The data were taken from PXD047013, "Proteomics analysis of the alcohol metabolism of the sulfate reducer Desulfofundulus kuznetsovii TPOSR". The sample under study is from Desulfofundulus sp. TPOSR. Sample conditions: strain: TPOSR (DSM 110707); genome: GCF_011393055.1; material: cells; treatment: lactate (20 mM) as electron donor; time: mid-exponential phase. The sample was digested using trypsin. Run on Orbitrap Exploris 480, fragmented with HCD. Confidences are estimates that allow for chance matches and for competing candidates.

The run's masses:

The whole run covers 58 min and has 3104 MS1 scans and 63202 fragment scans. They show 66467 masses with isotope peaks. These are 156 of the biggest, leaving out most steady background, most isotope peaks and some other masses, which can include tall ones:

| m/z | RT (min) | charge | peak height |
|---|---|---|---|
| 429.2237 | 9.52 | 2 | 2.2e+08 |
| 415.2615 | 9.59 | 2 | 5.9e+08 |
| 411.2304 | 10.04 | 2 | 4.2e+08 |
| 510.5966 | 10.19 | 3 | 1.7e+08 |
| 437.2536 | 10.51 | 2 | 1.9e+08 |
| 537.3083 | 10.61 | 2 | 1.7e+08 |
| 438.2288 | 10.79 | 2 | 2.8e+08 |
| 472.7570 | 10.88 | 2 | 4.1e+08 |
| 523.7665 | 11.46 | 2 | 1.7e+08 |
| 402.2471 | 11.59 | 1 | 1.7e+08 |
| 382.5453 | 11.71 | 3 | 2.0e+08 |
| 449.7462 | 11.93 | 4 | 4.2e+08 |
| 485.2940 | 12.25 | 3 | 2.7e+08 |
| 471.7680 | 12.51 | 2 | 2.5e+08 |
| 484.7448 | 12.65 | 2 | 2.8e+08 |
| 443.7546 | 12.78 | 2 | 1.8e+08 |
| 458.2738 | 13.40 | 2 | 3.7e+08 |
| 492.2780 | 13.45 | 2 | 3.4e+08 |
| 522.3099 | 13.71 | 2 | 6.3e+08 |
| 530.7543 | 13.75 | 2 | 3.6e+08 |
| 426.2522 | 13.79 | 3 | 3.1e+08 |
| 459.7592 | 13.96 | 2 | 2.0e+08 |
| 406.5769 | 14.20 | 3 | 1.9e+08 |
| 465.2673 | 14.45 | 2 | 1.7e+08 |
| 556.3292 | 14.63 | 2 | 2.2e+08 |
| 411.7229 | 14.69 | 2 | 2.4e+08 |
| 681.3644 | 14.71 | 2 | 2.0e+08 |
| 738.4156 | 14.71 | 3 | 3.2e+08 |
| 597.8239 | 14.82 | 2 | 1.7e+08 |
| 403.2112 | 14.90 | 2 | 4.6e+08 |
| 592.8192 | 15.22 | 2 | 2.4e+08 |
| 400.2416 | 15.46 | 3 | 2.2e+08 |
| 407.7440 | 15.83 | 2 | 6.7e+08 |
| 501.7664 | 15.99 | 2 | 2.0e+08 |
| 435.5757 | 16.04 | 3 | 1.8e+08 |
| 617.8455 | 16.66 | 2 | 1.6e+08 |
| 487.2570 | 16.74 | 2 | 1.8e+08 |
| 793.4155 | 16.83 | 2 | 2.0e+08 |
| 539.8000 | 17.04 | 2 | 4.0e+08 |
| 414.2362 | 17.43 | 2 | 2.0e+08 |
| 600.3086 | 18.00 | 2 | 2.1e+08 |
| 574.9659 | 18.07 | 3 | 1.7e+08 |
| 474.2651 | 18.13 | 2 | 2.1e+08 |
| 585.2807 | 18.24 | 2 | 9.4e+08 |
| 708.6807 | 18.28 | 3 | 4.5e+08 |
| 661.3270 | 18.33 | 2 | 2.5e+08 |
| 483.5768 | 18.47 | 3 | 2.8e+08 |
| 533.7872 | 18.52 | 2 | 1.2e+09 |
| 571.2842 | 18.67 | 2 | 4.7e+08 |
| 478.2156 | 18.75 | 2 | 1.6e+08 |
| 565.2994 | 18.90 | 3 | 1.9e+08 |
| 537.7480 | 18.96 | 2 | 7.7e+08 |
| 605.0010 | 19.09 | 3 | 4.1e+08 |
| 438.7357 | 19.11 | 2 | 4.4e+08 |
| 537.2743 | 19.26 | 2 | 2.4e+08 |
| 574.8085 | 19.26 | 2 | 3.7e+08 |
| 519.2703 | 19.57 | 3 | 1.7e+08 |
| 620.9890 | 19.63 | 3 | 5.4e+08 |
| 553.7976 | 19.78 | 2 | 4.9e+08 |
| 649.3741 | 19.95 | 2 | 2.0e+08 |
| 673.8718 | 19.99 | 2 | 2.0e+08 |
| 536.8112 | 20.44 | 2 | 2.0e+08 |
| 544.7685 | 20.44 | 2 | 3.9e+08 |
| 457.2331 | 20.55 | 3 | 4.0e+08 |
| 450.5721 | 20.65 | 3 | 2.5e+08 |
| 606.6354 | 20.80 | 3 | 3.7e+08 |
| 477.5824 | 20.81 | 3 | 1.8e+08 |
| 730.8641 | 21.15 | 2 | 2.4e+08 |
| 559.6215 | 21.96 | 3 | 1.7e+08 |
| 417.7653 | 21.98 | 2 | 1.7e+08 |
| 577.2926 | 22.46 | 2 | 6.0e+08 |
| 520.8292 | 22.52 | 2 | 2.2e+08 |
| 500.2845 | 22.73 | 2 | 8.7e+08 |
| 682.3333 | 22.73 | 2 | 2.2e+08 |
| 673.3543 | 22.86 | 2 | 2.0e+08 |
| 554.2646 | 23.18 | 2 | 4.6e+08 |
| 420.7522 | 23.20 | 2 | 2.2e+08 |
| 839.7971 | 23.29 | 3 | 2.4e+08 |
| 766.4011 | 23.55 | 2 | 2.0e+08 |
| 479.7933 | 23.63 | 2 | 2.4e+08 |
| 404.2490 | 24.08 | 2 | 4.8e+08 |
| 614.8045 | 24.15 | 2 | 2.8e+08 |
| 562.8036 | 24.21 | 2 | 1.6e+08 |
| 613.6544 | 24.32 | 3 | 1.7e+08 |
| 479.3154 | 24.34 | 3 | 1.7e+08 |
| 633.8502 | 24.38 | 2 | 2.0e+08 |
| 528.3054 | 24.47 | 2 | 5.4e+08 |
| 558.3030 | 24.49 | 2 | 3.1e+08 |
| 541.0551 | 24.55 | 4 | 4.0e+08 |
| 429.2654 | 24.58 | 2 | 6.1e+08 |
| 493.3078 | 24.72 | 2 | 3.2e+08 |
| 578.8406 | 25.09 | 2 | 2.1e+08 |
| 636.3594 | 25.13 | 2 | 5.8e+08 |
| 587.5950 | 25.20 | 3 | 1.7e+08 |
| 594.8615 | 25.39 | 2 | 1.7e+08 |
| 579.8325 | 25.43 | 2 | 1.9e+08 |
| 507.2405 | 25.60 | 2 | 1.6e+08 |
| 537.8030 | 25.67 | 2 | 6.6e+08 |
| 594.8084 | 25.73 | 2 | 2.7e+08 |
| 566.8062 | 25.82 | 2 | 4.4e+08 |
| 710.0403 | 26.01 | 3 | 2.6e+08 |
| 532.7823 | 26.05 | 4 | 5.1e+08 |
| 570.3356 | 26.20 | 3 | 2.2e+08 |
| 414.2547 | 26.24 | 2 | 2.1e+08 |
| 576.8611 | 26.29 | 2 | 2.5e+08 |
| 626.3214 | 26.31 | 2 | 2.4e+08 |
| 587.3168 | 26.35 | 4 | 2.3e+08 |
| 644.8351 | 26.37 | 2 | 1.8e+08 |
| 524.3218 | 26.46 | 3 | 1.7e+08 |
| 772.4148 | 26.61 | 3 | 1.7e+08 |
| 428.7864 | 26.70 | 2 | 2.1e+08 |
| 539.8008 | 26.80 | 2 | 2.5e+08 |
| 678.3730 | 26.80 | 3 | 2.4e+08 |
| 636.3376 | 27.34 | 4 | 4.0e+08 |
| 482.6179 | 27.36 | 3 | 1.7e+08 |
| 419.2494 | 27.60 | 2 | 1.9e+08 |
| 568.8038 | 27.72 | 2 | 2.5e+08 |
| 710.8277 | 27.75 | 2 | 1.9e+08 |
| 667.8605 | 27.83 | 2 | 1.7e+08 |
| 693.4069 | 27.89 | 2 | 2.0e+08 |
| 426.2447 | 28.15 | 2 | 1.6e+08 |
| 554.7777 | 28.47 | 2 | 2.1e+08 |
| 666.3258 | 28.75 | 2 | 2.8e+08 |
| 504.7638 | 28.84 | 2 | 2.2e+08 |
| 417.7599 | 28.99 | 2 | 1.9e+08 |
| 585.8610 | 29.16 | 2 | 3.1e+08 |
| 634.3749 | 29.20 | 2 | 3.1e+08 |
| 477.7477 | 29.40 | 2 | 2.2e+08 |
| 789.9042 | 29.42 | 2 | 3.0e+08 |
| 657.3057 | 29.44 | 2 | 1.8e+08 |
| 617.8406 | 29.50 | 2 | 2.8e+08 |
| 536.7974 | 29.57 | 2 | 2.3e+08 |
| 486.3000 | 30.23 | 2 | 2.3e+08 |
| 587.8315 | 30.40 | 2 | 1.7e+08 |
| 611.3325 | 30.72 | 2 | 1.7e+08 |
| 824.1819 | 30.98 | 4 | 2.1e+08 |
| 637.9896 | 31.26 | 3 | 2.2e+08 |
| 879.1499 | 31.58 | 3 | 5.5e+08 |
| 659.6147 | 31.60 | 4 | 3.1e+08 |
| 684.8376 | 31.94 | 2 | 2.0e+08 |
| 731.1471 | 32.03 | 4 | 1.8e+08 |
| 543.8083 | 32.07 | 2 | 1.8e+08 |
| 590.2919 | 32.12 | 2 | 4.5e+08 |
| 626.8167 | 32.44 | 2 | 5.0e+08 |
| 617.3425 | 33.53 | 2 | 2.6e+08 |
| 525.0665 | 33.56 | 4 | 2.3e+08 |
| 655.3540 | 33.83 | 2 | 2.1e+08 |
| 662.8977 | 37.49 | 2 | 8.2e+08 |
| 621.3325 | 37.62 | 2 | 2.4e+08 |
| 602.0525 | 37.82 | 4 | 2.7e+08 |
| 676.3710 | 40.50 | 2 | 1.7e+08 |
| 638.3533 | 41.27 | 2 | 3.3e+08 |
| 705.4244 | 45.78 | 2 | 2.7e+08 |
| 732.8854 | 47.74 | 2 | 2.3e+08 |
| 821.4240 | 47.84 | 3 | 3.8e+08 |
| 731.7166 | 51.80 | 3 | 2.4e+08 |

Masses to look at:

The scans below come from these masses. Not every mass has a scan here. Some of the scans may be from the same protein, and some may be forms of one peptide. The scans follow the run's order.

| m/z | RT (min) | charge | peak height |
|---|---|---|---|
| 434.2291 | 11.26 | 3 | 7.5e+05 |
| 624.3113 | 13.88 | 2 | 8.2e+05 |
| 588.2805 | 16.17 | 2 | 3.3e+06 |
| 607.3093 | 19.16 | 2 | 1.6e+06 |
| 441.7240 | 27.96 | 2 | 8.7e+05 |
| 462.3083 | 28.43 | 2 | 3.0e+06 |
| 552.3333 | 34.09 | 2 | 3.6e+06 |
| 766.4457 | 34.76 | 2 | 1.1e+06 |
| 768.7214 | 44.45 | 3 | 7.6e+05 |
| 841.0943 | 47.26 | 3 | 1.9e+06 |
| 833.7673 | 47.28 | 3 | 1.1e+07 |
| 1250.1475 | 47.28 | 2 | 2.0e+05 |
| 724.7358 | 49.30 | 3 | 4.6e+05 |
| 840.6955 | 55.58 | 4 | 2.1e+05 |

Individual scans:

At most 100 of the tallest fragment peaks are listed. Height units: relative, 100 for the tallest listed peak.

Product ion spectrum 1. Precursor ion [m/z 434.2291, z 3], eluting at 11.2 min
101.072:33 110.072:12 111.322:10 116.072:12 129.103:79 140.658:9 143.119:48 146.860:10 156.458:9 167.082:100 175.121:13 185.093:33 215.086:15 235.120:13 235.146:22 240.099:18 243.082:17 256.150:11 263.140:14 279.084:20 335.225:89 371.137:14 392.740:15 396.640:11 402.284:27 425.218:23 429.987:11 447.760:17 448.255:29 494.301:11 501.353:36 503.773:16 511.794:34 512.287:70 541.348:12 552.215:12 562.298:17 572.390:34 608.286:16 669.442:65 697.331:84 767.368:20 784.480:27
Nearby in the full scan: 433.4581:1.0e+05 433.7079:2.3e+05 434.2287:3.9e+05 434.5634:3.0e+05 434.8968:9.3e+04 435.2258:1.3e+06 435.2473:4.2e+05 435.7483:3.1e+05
Assignments: 402.284 (y3) | 501.353 (y4) | 572.390 (y5) | 669.442 (y6) | 335.225 (y6(2+)) | 392.740 (y7(2+)) | 129.103 (y1-18) | 447.760 (y8-18(2+)) | 448.255 (y8-17(2+)) | 511.794 (y9-18(2+)) | 512.287 (y9-17(2+)) | 243.082 (b2-18) | 371.137 (b3-18) | 101.072 (imm. Q)
Putative IDs:
#1 EMQQDPAVVRK [high]
From: Trigger factor (tig, A0A1M6IYP4, Desulfofundulus thermosubterraneus)

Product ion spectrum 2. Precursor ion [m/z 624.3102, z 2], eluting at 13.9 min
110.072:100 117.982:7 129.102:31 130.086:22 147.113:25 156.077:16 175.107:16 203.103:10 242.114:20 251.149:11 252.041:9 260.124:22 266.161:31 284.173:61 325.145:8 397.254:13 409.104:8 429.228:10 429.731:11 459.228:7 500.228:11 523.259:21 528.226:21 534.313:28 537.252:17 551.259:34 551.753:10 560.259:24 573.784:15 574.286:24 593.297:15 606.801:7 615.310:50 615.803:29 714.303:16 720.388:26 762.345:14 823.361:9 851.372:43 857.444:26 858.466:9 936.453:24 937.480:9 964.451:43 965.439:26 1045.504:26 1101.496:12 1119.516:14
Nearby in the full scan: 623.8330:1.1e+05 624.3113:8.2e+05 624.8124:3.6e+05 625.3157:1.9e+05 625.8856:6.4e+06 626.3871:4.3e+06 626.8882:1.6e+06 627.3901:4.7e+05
Assignments: 147.113 (y1) | 284.173 (y2) | 397.254 (y3) | 534.313 (y4) | 720.388 (y5) | 857.444 (y6) | 429.228 (y6(2+)) | 1045.504 (y8) | 523.259 (y8(2+)) | 573.784 (y9(2+)) | 203.103 (b2) | 260.124 (b3) | 528.226 (b5) | 714.303 (b6) | 851.372 (b7) | 964.451 (b8) | 1101.496 (b9) | 551.259 (b9(2+)) | 129.102 (y1-18) | 130.086 (y1-17) | 266.161 (y2-18) | 242.114 (b3-18) | 175.107 (a2) | 500.228 (a5) | 823.361 (a7) | 936.453 (a8) | 615.310 (parent-18(2+)) | 615.803 (parent-17(2+)) | 251.149 (HI internal) | 574.286 (HWHI internal) | 110.072 (imm. H)
Putative IDs:
#1 TTGMHWHIHK [high]
From: 4-hydroxy-3-polyprenylbenzoate decarboxylase (SAMN02745219_02523, A0A1M6J693, Desulfofundulus thermosubterraneus)

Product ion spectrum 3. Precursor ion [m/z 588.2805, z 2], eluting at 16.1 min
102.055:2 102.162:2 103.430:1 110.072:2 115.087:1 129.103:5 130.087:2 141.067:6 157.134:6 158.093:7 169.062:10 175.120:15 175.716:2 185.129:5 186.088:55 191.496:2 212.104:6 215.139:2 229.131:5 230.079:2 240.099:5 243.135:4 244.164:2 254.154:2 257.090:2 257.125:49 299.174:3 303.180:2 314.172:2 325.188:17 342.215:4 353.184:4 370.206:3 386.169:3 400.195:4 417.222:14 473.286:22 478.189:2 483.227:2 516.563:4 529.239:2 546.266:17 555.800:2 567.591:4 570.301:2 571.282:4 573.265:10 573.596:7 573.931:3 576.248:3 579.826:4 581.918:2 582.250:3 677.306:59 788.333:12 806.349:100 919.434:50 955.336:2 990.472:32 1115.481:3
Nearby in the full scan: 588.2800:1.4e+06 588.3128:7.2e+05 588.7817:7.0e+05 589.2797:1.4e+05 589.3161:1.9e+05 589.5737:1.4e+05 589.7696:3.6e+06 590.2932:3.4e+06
Assignments: -
Putative IDs: unknown

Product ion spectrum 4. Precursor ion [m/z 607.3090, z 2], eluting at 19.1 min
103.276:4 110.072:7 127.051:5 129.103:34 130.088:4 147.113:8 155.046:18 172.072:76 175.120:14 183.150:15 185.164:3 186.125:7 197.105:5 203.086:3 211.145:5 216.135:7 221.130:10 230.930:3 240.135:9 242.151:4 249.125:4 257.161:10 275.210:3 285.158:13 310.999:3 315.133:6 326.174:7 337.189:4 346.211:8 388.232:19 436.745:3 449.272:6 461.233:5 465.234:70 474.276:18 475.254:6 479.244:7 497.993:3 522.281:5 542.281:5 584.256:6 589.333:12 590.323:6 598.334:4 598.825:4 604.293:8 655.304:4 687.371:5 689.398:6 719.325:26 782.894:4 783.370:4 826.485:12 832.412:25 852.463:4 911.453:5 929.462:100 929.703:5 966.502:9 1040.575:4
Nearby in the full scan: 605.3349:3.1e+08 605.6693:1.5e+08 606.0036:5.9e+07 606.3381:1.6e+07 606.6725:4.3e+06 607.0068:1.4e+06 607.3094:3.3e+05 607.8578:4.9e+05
Assignments: 147.113 (y1) | 346.211 (y4) | 475.254 (y5) | 604.293 (y6) | 719.325 (y7) | 832.412 (y8) | 929.462 (y9) | 465.234 (y9(2+)) | 172.072 (b2) | 285.158 (b3) | 129.103 (y1-18) | 130.088 (y1-17) | 911.453 (y9-18) | 155.046 (b2-17) | 257.161 (a3) | 183.150 (LP-28 internal) | 211.145 (LP internal) | 326.174 (PLD internal) | 584.256 (PLDEE internal)
Putative IDs:
#1 GNLPLDEEAGAK [high]
From: DUF7680 domain-containing protein (SAMN02745219_00715, A0A1M6CPZ3, Desulfofundulus thermosubterraneus)

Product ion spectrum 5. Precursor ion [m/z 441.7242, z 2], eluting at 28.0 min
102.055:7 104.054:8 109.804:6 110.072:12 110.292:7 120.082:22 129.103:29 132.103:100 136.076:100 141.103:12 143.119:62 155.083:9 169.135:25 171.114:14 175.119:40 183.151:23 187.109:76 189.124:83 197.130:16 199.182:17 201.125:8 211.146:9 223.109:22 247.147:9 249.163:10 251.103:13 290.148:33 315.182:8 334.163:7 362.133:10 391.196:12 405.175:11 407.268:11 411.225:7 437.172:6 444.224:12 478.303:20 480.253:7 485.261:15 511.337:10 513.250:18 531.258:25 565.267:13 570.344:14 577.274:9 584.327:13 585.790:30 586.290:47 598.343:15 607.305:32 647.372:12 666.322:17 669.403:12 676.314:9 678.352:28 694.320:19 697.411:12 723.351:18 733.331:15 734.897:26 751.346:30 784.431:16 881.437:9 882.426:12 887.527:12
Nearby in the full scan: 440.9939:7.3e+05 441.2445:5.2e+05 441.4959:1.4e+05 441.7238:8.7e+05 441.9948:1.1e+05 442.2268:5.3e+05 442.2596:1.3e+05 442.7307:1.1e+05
Assignments: 132.103 (y1) | 189.124 (y2) | 315.182 (b2) | 444.224 (b3) | 531.258 (b4) | 694.320 (b5) | 751.346 (b6) | 171.114 (y2-18) | 513.250 (b4-18) | 676.314 (b5-18) | 733.331 (b6-18) | 723.351 (a6) | 437.172 (ESYG internal) | 102.055 (imm. E) | 136.076 (imm. Y)
Putative IDs:
#1 KWESYGL [high]
From: 4-hydroxy-3-polyprenylbenzoate decarboxylase (SAMN02745219_02523, A0A1M6J693, Desulfofundulus thermosubterraneus)

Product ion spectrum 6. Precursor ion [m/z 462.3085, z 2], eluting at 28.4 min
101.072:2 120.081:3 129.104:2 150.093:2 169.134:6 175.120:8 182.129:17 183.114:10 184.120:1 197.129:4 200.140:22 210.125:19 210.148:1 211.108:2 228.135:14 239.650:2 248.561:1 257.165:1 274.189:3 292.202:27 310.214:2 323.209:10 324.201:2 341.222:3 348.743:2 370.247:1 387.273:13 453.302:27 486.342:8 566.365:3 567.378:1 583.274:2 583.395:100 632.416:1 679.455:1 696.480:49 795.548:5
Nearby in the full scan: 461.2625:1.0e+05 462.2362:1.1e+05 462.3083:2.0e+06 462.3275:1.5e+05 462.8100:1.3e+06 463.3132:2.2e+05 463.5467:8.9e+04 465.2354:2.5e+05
Assignments: 175.120 (y1) | 274.189 (y2) | 387.273 (y3) | 486.342 (y4) | 583.395 (y5) | 292.202 (y5(2+)) | 696.480 (y6) | 348.743 (y6(2+)) | 795.548 (y7) | 228.135 (b2) | 341.222 (b3) | 257.165 (y2-17) | 370.247 (y3-17) | 566.365 (y5-17) | 679.455 (y6-17) | 210.125 (b2-18) | 211.108 (b2-17) | 323.209 (b3-18) | 632.416 (b6-18) | 101.072 (a1) | 200.140 (a2) | 453.302 (parent-18(2+)) | 169.134 (PV-28 internal) | 197.129 (PV internal) | 310.214 (VLP internal)
Putative IDs:
#1 QVLPVLVR [high]
From: Copper transport outer membrane protein, MctB (SAMN02745219_02225, A0A1M6I6Y3, Desulfofundulus thermosubterraneus)

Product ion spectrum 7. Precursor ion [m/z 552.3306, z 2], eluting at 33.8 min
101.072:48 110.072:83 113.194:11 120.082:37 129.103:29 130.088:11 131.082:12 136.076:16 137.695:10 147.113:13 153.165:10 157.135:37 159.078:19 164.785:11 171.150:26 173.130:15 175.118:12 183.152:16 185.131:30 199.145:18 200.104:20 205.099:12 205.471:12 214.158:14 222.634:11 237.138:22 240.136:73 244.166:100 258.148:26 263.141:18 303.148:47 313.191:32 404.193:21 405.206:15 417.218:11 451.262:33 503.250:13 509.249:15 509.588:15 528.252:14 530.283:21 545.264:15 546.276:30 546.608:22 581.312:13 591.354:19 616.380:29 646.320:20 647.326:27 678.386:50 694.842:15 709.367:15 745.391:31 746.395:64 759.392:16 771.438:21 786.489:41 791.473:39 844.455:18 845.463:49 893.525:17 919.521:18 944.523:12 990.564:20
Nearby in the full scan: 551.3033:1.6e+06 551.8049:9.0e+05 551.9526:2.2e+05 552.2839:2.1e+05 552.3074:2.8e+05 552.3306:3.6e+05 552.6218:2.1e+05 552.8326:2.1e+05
Assignments: 147.113 (y1) | 244.166 (y2) | 591.354 (y5) | 678.386 (y6) | 791.473 (y7) | 919.521 (y8) | 990.564 (y9) | 185.131 (b2) | 313.191 (b3) | 129.103 (y1-18) | 130.088 (y1-17) | 451.262 (y8-18(2+)) | 157.135 (a2) | 101.072 (imm. Q) | 120.082 (imm. F)
Putative IDs:
#1 LAQLSSFIPK [high]
From: 4-hydroxy-3-polyprenylbenzoate decarboxylase (SAMN02745219_02523, A0A1M6J693, Desulfofundulus thermosubterraneus)

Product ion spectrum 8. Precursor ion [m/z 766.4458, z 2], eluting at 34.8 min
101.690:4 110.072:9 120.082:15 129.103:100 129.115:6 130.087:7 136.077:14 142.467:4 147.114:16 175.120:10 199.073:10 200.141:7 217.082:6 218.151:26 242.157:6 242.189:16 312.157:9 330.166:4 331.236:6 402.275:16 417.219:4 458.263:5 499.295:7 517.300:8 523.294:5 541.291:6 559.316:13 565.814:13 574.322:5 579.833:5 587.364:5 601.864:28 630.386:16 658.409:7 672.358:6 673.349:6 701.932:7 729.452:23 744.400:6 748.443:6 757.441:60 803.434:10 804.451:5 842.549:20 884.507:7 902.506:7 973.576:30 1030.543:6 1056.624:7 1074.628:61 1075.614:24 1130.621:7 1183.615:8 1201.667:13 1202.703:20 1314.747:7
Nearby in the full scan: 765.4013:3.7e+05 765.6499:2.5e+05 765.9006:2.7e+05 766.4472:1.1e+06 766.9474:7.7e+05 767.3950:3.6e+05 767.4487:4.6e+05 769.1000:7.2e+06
Assignments: 147.114 (y1) | 218.151 (y2) | 331.236 (y3) | 402.275 (y4) | 517.300 (y5) | 630.386 (y6) | 729.452 (y7) | 842.549 (y8) | 973.576 (y9) | 1074.628 (y10) | 1202.703 (y11) | 601.864 (y11(2+)) | 658.409 (y12(2+)) | 701.932 (y13(2+)) | 217.082 (b2) | 330.166 (b3) | 458.263 (b4) | 559.316 (b5) | 803.434 (b7) | 902.506 (b8) | 1130.621 (b10) | 565.814 (b10(2+)) | 1201.667 (b11) | 1314.747 (b12) | 129.103 (y1-18) | 130.087 (y1-17) | 200.141 (y2-18) | 499.295 (y5-18) | 1056.624 (y10-18) | 199.073 (b2-18) | 312.157 (b3-18) | 541.291 (b5-18) | 884.507 (b8-18) | 757.441 (parent-18(2+)) | 242.189 (LK internal)
Putative IDs:
#1 ESLKTMLVLDAIAK [high]
From: Trigger factor (tig, A0A1M6IYP4, Desulfofundulus thermosubterraneus)

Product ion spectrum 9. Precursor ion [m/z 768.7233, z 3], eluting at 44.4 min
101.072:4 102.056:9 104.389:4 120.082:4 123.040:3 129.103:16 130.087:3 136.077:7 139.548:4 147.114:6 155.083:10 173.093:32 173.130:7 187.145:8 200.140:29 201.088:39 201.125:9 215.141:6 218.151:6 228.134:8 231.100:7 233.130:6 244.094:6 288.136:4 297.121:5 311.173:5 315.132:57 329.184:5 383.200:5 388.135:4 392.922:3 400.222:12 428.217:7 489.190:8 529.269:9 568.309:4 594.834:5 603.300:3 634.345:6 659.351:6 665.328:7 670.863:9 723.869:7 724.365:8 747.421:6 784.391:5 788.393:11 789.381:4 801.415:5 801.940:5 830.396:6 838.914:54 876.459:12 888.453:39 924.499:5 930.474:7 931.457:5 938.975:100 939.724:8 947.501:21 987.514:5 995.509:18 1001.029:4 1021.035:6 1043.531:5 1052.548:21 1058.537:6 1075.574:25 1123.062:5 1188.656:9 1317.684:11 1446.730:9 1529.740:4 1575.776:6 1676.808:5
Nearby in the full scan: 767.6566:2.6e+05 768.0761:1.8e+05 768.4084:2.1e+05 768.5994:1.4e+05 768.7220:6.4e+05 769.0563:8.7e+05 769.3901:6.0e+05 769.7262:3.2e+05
Assignments: 147.114 (y1) | 218.151 (y2) | 634.345 (y5) | 747.421 (y6) | 876.459 (y7) | 947.501 (y8) | 1075.574 (y9) | 1188.656 (y10) | 594.834 (y10(2+)) | 1317.684 (y11) | 659.351 (y11(2+)) | 1446.730 (y12) | 723.869 (y12(2+)) | 1575.776 (y13) | 788.393 (y13(2+)) | 1676.808 (y14) | 838.914 (y14(2+)) | 888.453 (y15(2+)) | 938.975 (y16(2+)) | 995.509 (y17(2+)) | 1052.548 (y18(2+)) | 201.088 (b2) | 315.132 (b3) | 428.217 (b4) | 529.269 (b5) | 129.103 (y1-18) | 130.087 (y1-17) | 200.140 (y2-18) | 201.125 (y2-17) | 930.474 (y8-17) | 1058.537 (y9-17) | 830.396 (y14-17(2+)) | 1043.531 (y18-18(2+)) | 297.121 (b3-18) | 173.093 (a2) | 400.222 (a4) | 187.145 (IT-28 internal) | 215.141 (IT internal) | 228.134 (NI internal) | 231.100 (TE internal) | 244.094 (EN internal) | 311.173 (NIT-18 internal) | 329.184 (NIT internal) | 388.135 (EEE internal) | 101.072 (imm. Q) | 102.056 (imm. E) | 724.365 (y12(2+) isotope)
Putative IDs:
#1 AENITVTEEEIQAEIERMAK [high]
From: Trigger factor (tig, A0A1M6IYP4, Desulfofundulus thermosubterraneus)

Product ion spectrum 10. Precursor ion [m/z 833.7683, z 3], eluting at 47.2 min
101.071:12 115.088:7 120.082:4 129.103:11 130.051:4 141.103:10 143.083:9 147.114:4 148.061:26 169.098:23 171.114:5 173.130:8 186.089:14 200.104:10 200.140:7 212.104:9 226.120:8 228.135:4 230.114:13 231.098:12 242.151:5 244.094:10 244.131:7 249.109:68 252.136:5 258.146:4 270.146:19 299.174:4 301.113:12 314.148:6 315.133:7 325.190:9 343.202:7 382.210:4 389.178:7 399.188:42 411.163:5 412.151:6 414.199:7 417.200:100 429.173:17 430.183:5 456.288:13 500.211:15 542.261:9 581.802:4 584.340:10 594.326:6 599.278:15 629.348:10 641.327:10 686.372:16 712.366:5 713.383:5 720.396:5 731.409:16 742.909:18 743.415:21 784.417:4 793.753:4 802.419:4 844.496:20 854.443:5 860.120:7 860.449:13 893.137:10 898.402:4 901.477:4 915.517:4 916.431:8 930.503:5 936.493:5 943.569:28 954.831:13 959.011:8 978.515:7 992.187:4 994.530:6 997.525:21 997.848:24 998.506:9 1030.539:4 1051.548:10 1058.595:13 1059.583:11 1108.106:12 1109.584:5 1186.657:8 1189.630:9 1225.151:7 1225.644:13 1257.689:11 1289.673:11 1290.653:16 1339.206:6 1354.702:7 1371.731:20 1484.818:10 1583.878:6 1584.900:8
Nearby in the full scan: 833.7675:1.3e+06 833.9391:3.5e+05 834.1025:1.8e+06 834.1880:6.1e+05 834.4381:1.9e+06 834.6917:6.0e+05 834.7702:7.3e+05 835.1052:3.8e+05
Assignments: 148.061 (y1) | 249.109 (y2) | 417.200 (y4) | 244.131 (b2) | 343.202 (b3) | 456.288 (b4) | 584.340 (b5) | 731.409 (b6) | 844.496 (b7) | 943.569 (b8) | 1058.595 (b9) | 1186.657 (b10) | 1257.689 (b11) | 629.348 (b11(2+)) | 1371.731 (b12) | 686.372 (b12(2+)) | 1484.818 (b13) | 742.909 (b13(2+)) | 1583.878 (b14) | 130.051 (y1-18) | 231.098 (y2-18) | 399.188 (y4-18) | 898.402 (y9-18) | 226.120 (b2-18) | 325.190 (b3-18) | 1354.702 (b12-17) | 141.103 (PA-28 internal) | 169.098 (PA internal) | 171.114 (VA internal) | 186.089 (AN internal) | 200.104 (QA internal) | 200.140 (NI-28 internal) | 228.135 (NI internal) | 242.151 (IQ internal) | 244.094 (DQ internal) | 252.136 (PAT-18 internal) | 270.146 (PAT internal) | 299.174 (ANI internal) | 314.148 (QAN internal) | 315.133 (DQA internal) | 414.199 (VDQA internal) | 429.173 (DQAN internal) | 101.071 (imm. Q) | 120.082 (imm. F) | 743.415 (b13(2+) isotope)
Putative IDs:
#1 DKVIQFLVDQANIVAQDGQPATE [high]
From: Trigger factor (tig, A0A1M6IYP4, Desulfofundulus thermosubterraneus)

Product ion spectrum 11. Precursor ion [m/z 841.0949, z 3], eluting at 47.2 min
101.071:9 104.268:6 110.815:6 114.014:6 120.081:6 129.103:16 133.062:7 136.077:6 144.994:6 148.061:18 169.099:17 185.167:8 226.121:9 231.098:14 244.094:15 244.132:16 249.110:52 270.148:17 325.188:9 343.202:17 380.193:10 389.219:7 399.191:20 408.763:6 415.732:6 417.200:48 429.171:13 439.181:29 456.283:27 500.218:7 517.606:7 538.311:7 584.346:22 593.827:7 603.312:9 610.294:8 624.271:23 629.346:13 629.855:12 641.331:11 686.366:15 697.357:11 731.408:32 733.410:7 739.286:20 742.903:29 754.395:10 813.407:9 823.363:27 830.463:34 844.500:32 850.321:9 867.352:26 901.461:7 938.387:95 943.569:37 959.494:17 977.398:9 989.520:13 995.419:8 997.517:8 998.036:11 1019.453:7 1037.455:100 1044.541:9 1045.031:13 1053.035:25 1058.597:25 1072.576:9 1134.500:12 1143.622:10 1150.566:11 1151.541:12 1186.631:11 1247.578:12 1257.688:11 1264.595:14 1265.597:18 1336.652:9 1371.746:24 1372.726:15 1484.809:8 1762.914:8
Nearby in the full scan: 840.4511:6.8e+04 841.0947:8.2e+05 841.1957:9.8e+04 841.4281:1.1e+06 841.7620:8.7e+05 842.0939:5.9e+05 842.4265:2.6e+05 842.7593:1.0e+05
Compared with scan 10, this peptide measures about 21.98 Da heavier. Recurring here: scan 10's b11(2+), b12, b12(2+), b13, b13(2+), y1, y2 and y4.
Assignments: 148.061 (y1) | 249.110 (y2) | 417.200 (y4) | 739.286 (y7) | 867.352 (y8) | 938.387 (y9) | 1037.455 (y10) | 1264.595 (y12) | 244.132 (b2) | 343.202 (b3) | 456.283 (b4) | 584.346 (b5) | 731.408 (b6) | 844.500 (b7) | 943.569 (b8) | 1058.597 (b9) | 1186.631 (b10) | 593.827 (b10(2+)) | 1257.688 (b11) | 629.346 (b11(2+)) | 1371.746 (b12) | 686.366 (b12(2+)) | 1484.809 (b13) | 742.903 (b13(2+)) | 1053.035 (b19(2+)) | 231.098 (y2-18) | 399.191 (y4-18) | 850.321 (y8-17) | 1019.453 (y10-18) | 226.121 (b2-18) | 325.188 (b3-18) | 1044.541 (b19-17(2+)) | 169.099 (PA internal) | 244.094 (DQ internal) | 270.148 (PAT internal) | 389.219 (IQF internal) | 101.071 (imm. Q) | 120.081 (imm. F) | 1265.597 (y12 isotope)
Putative IDs:
#1 DKVIQFLVDQANIVAQDGQPATE with a sodium ion in place of a proton (+21.982 Da) (unlocalised) [fairly high]
From: Trigger factor (tig, A0A1M6IYP4, Desulfofundulus thermosubterraneus)

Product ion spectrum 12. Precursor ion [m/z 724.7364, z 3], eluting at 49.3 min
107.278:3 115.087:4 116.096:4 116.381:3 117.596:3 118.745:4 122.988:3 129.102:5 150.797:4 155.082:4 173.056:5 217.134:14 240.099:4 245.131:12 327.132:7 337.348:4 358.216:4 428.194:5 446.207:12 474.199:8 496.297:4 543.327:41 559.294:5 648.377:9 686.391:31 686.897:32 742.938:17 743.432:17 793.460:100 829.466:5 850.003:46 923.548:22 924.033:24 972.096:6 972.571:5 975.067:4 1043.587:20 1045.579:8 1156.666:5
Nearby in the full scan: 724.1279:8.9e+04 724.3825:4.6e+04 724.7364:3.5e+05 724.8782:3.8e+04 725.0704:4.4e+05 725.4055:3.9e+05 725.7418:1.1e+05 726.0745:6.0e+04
Assignments: 543.327 (y5) | 686.391 (y12(2+)) | 742.938 (y13(2+)) | 793.460 (y14(2+)) | 850.003 (y15(2+)) | 923.548 (y16(2+)) | 648.377 (y17(3+)) | 173.056 (b2) | 327.132 (b4) | 474.199 (b5) | 446.207 (a5) | 155.082 (GP internal) | 217.134 (PF-28 internal) | 245.131 (PF internal) | 358.216 (PFI internal) | 686.897 (y12(2+) isotope)
Putative IDs:
#1 DGGPFITLPLVFTRDPLTGR [fairly high]
From: 4-hydroxy-3-polyprenylbenzoate decarboxylase (SAMN02745219_02523, A0A1M6J693, Desulfofundulus thermosubterraneus)

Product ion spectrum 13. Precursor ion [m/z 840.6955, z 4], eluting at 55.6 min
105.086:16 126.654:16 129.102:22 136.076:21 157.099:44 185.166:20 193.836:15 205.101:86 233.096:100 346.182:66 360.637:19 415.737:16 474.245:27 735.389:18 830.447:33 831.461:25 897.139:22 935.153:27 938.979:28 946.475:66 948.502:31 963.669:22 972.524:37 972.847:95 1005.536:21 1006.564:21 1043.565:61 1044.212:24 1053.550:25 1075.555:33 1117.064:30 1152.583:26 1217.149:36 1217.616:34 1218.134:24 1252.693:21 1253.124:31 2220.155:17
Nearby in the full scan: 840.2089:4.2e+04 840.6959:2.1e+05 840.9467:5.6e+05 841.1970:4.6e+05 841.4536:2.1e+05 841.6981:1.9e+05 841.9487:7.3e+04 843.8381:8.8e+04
Assignments: 1075.555 (y9) | 938.979 (y16(2+)) | 1117.064 (y19(2+)) | 1152.583 (y20(2+)) | 972.524 (y26(3+)) | 1005.536 (y27(3+)) | 233.096 (b2) | 346.182 (b3) | 129.102 (y1-18) | 948.502 (b18-18(2+)) | 205.101 (a2)
Putative IDs:
#1 TMLVLDAIAKAENITVTEEEIQAEIERMAK [fairly high]
From: Trigger factor (tig, A0A1M6IYP4, Desulfofundulus thermosubterraneus)

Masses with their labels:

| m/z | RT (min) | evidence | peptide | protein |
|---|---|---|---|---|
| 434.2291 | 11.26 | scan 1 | EMQQDPAVVRK | tig |
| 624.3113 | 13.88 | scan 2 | TTGMHWHIHK | 4-hydroxy-3-polyprenylbenzoate decarboxylase (A0A1M6J693) |
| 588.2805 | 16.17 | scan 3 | unlabelled | - |
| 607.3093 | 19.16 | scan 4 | GNLPLDEEAGAK | DUF7680 domain-containing protein (A0A1M6CPZ3) |
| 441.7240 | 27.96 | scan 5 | KWESYGL | 4-hydroxy-3-polyprenylbenzoate decarboxylase (A0A1M6J693) |
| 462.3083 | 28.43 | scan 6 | QVLPVLVR | Copper transport outer membrane protein, MctB (A0A1M6I6Y3) |
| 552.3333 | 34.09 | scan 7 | LAQLSSFIPK | 4-hydroxy-3-polyprenylbenzoate decarboxylase (A0A1M6J693) |
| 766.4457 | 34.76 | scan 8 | ESLKTMLVLDAIAK | tig |
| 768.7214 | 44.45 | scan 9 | AENITVTEEEIQAEIERMAK | tig |
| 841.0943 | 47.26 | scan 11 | DKVIQFLVDQANIVAQDGQPATE with a sodium ion in place of a proton (+21.982 Da); the site is not settled | tig |
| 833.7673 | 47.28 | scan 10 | DKVIQFLVDQANIVAQDGQPATE | tig |
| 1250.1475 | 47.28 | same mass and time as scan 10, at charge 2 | DKVIQFLVDQANIVAQDGQPATE | tig |
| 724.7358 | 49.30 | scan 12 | DGGPFITLPLVFTRDPLTGR | 4-hydroxy-3-polyprenylbenzoate decarboxylase (A0A1M6J693) |
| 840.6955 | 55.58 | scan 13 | TMLVLDAIAKAENITVTEEEIQAEIERMAK | tig |

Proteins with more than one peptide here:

- Scans 1, 8, 9, 10, 11 and 13: 5 peptides of Trigger factor (tig, A0A1M6IYP4, Desulfofundulus thermosubterraneus). These scans cover residues 354-398 and 416-438 of its 438 residues.
- Scans 2, 5, 7 and 12: 4 peptides of 4-hydroxy-3-polyprenylbenzoate decarboxylase (SAMN02745219_02523, A0A1M6J693, Desulfofundulus thermosubterraneus). These scans cover residues 109-118, 148-167, 182-191 and 472-478 of its 478 residues.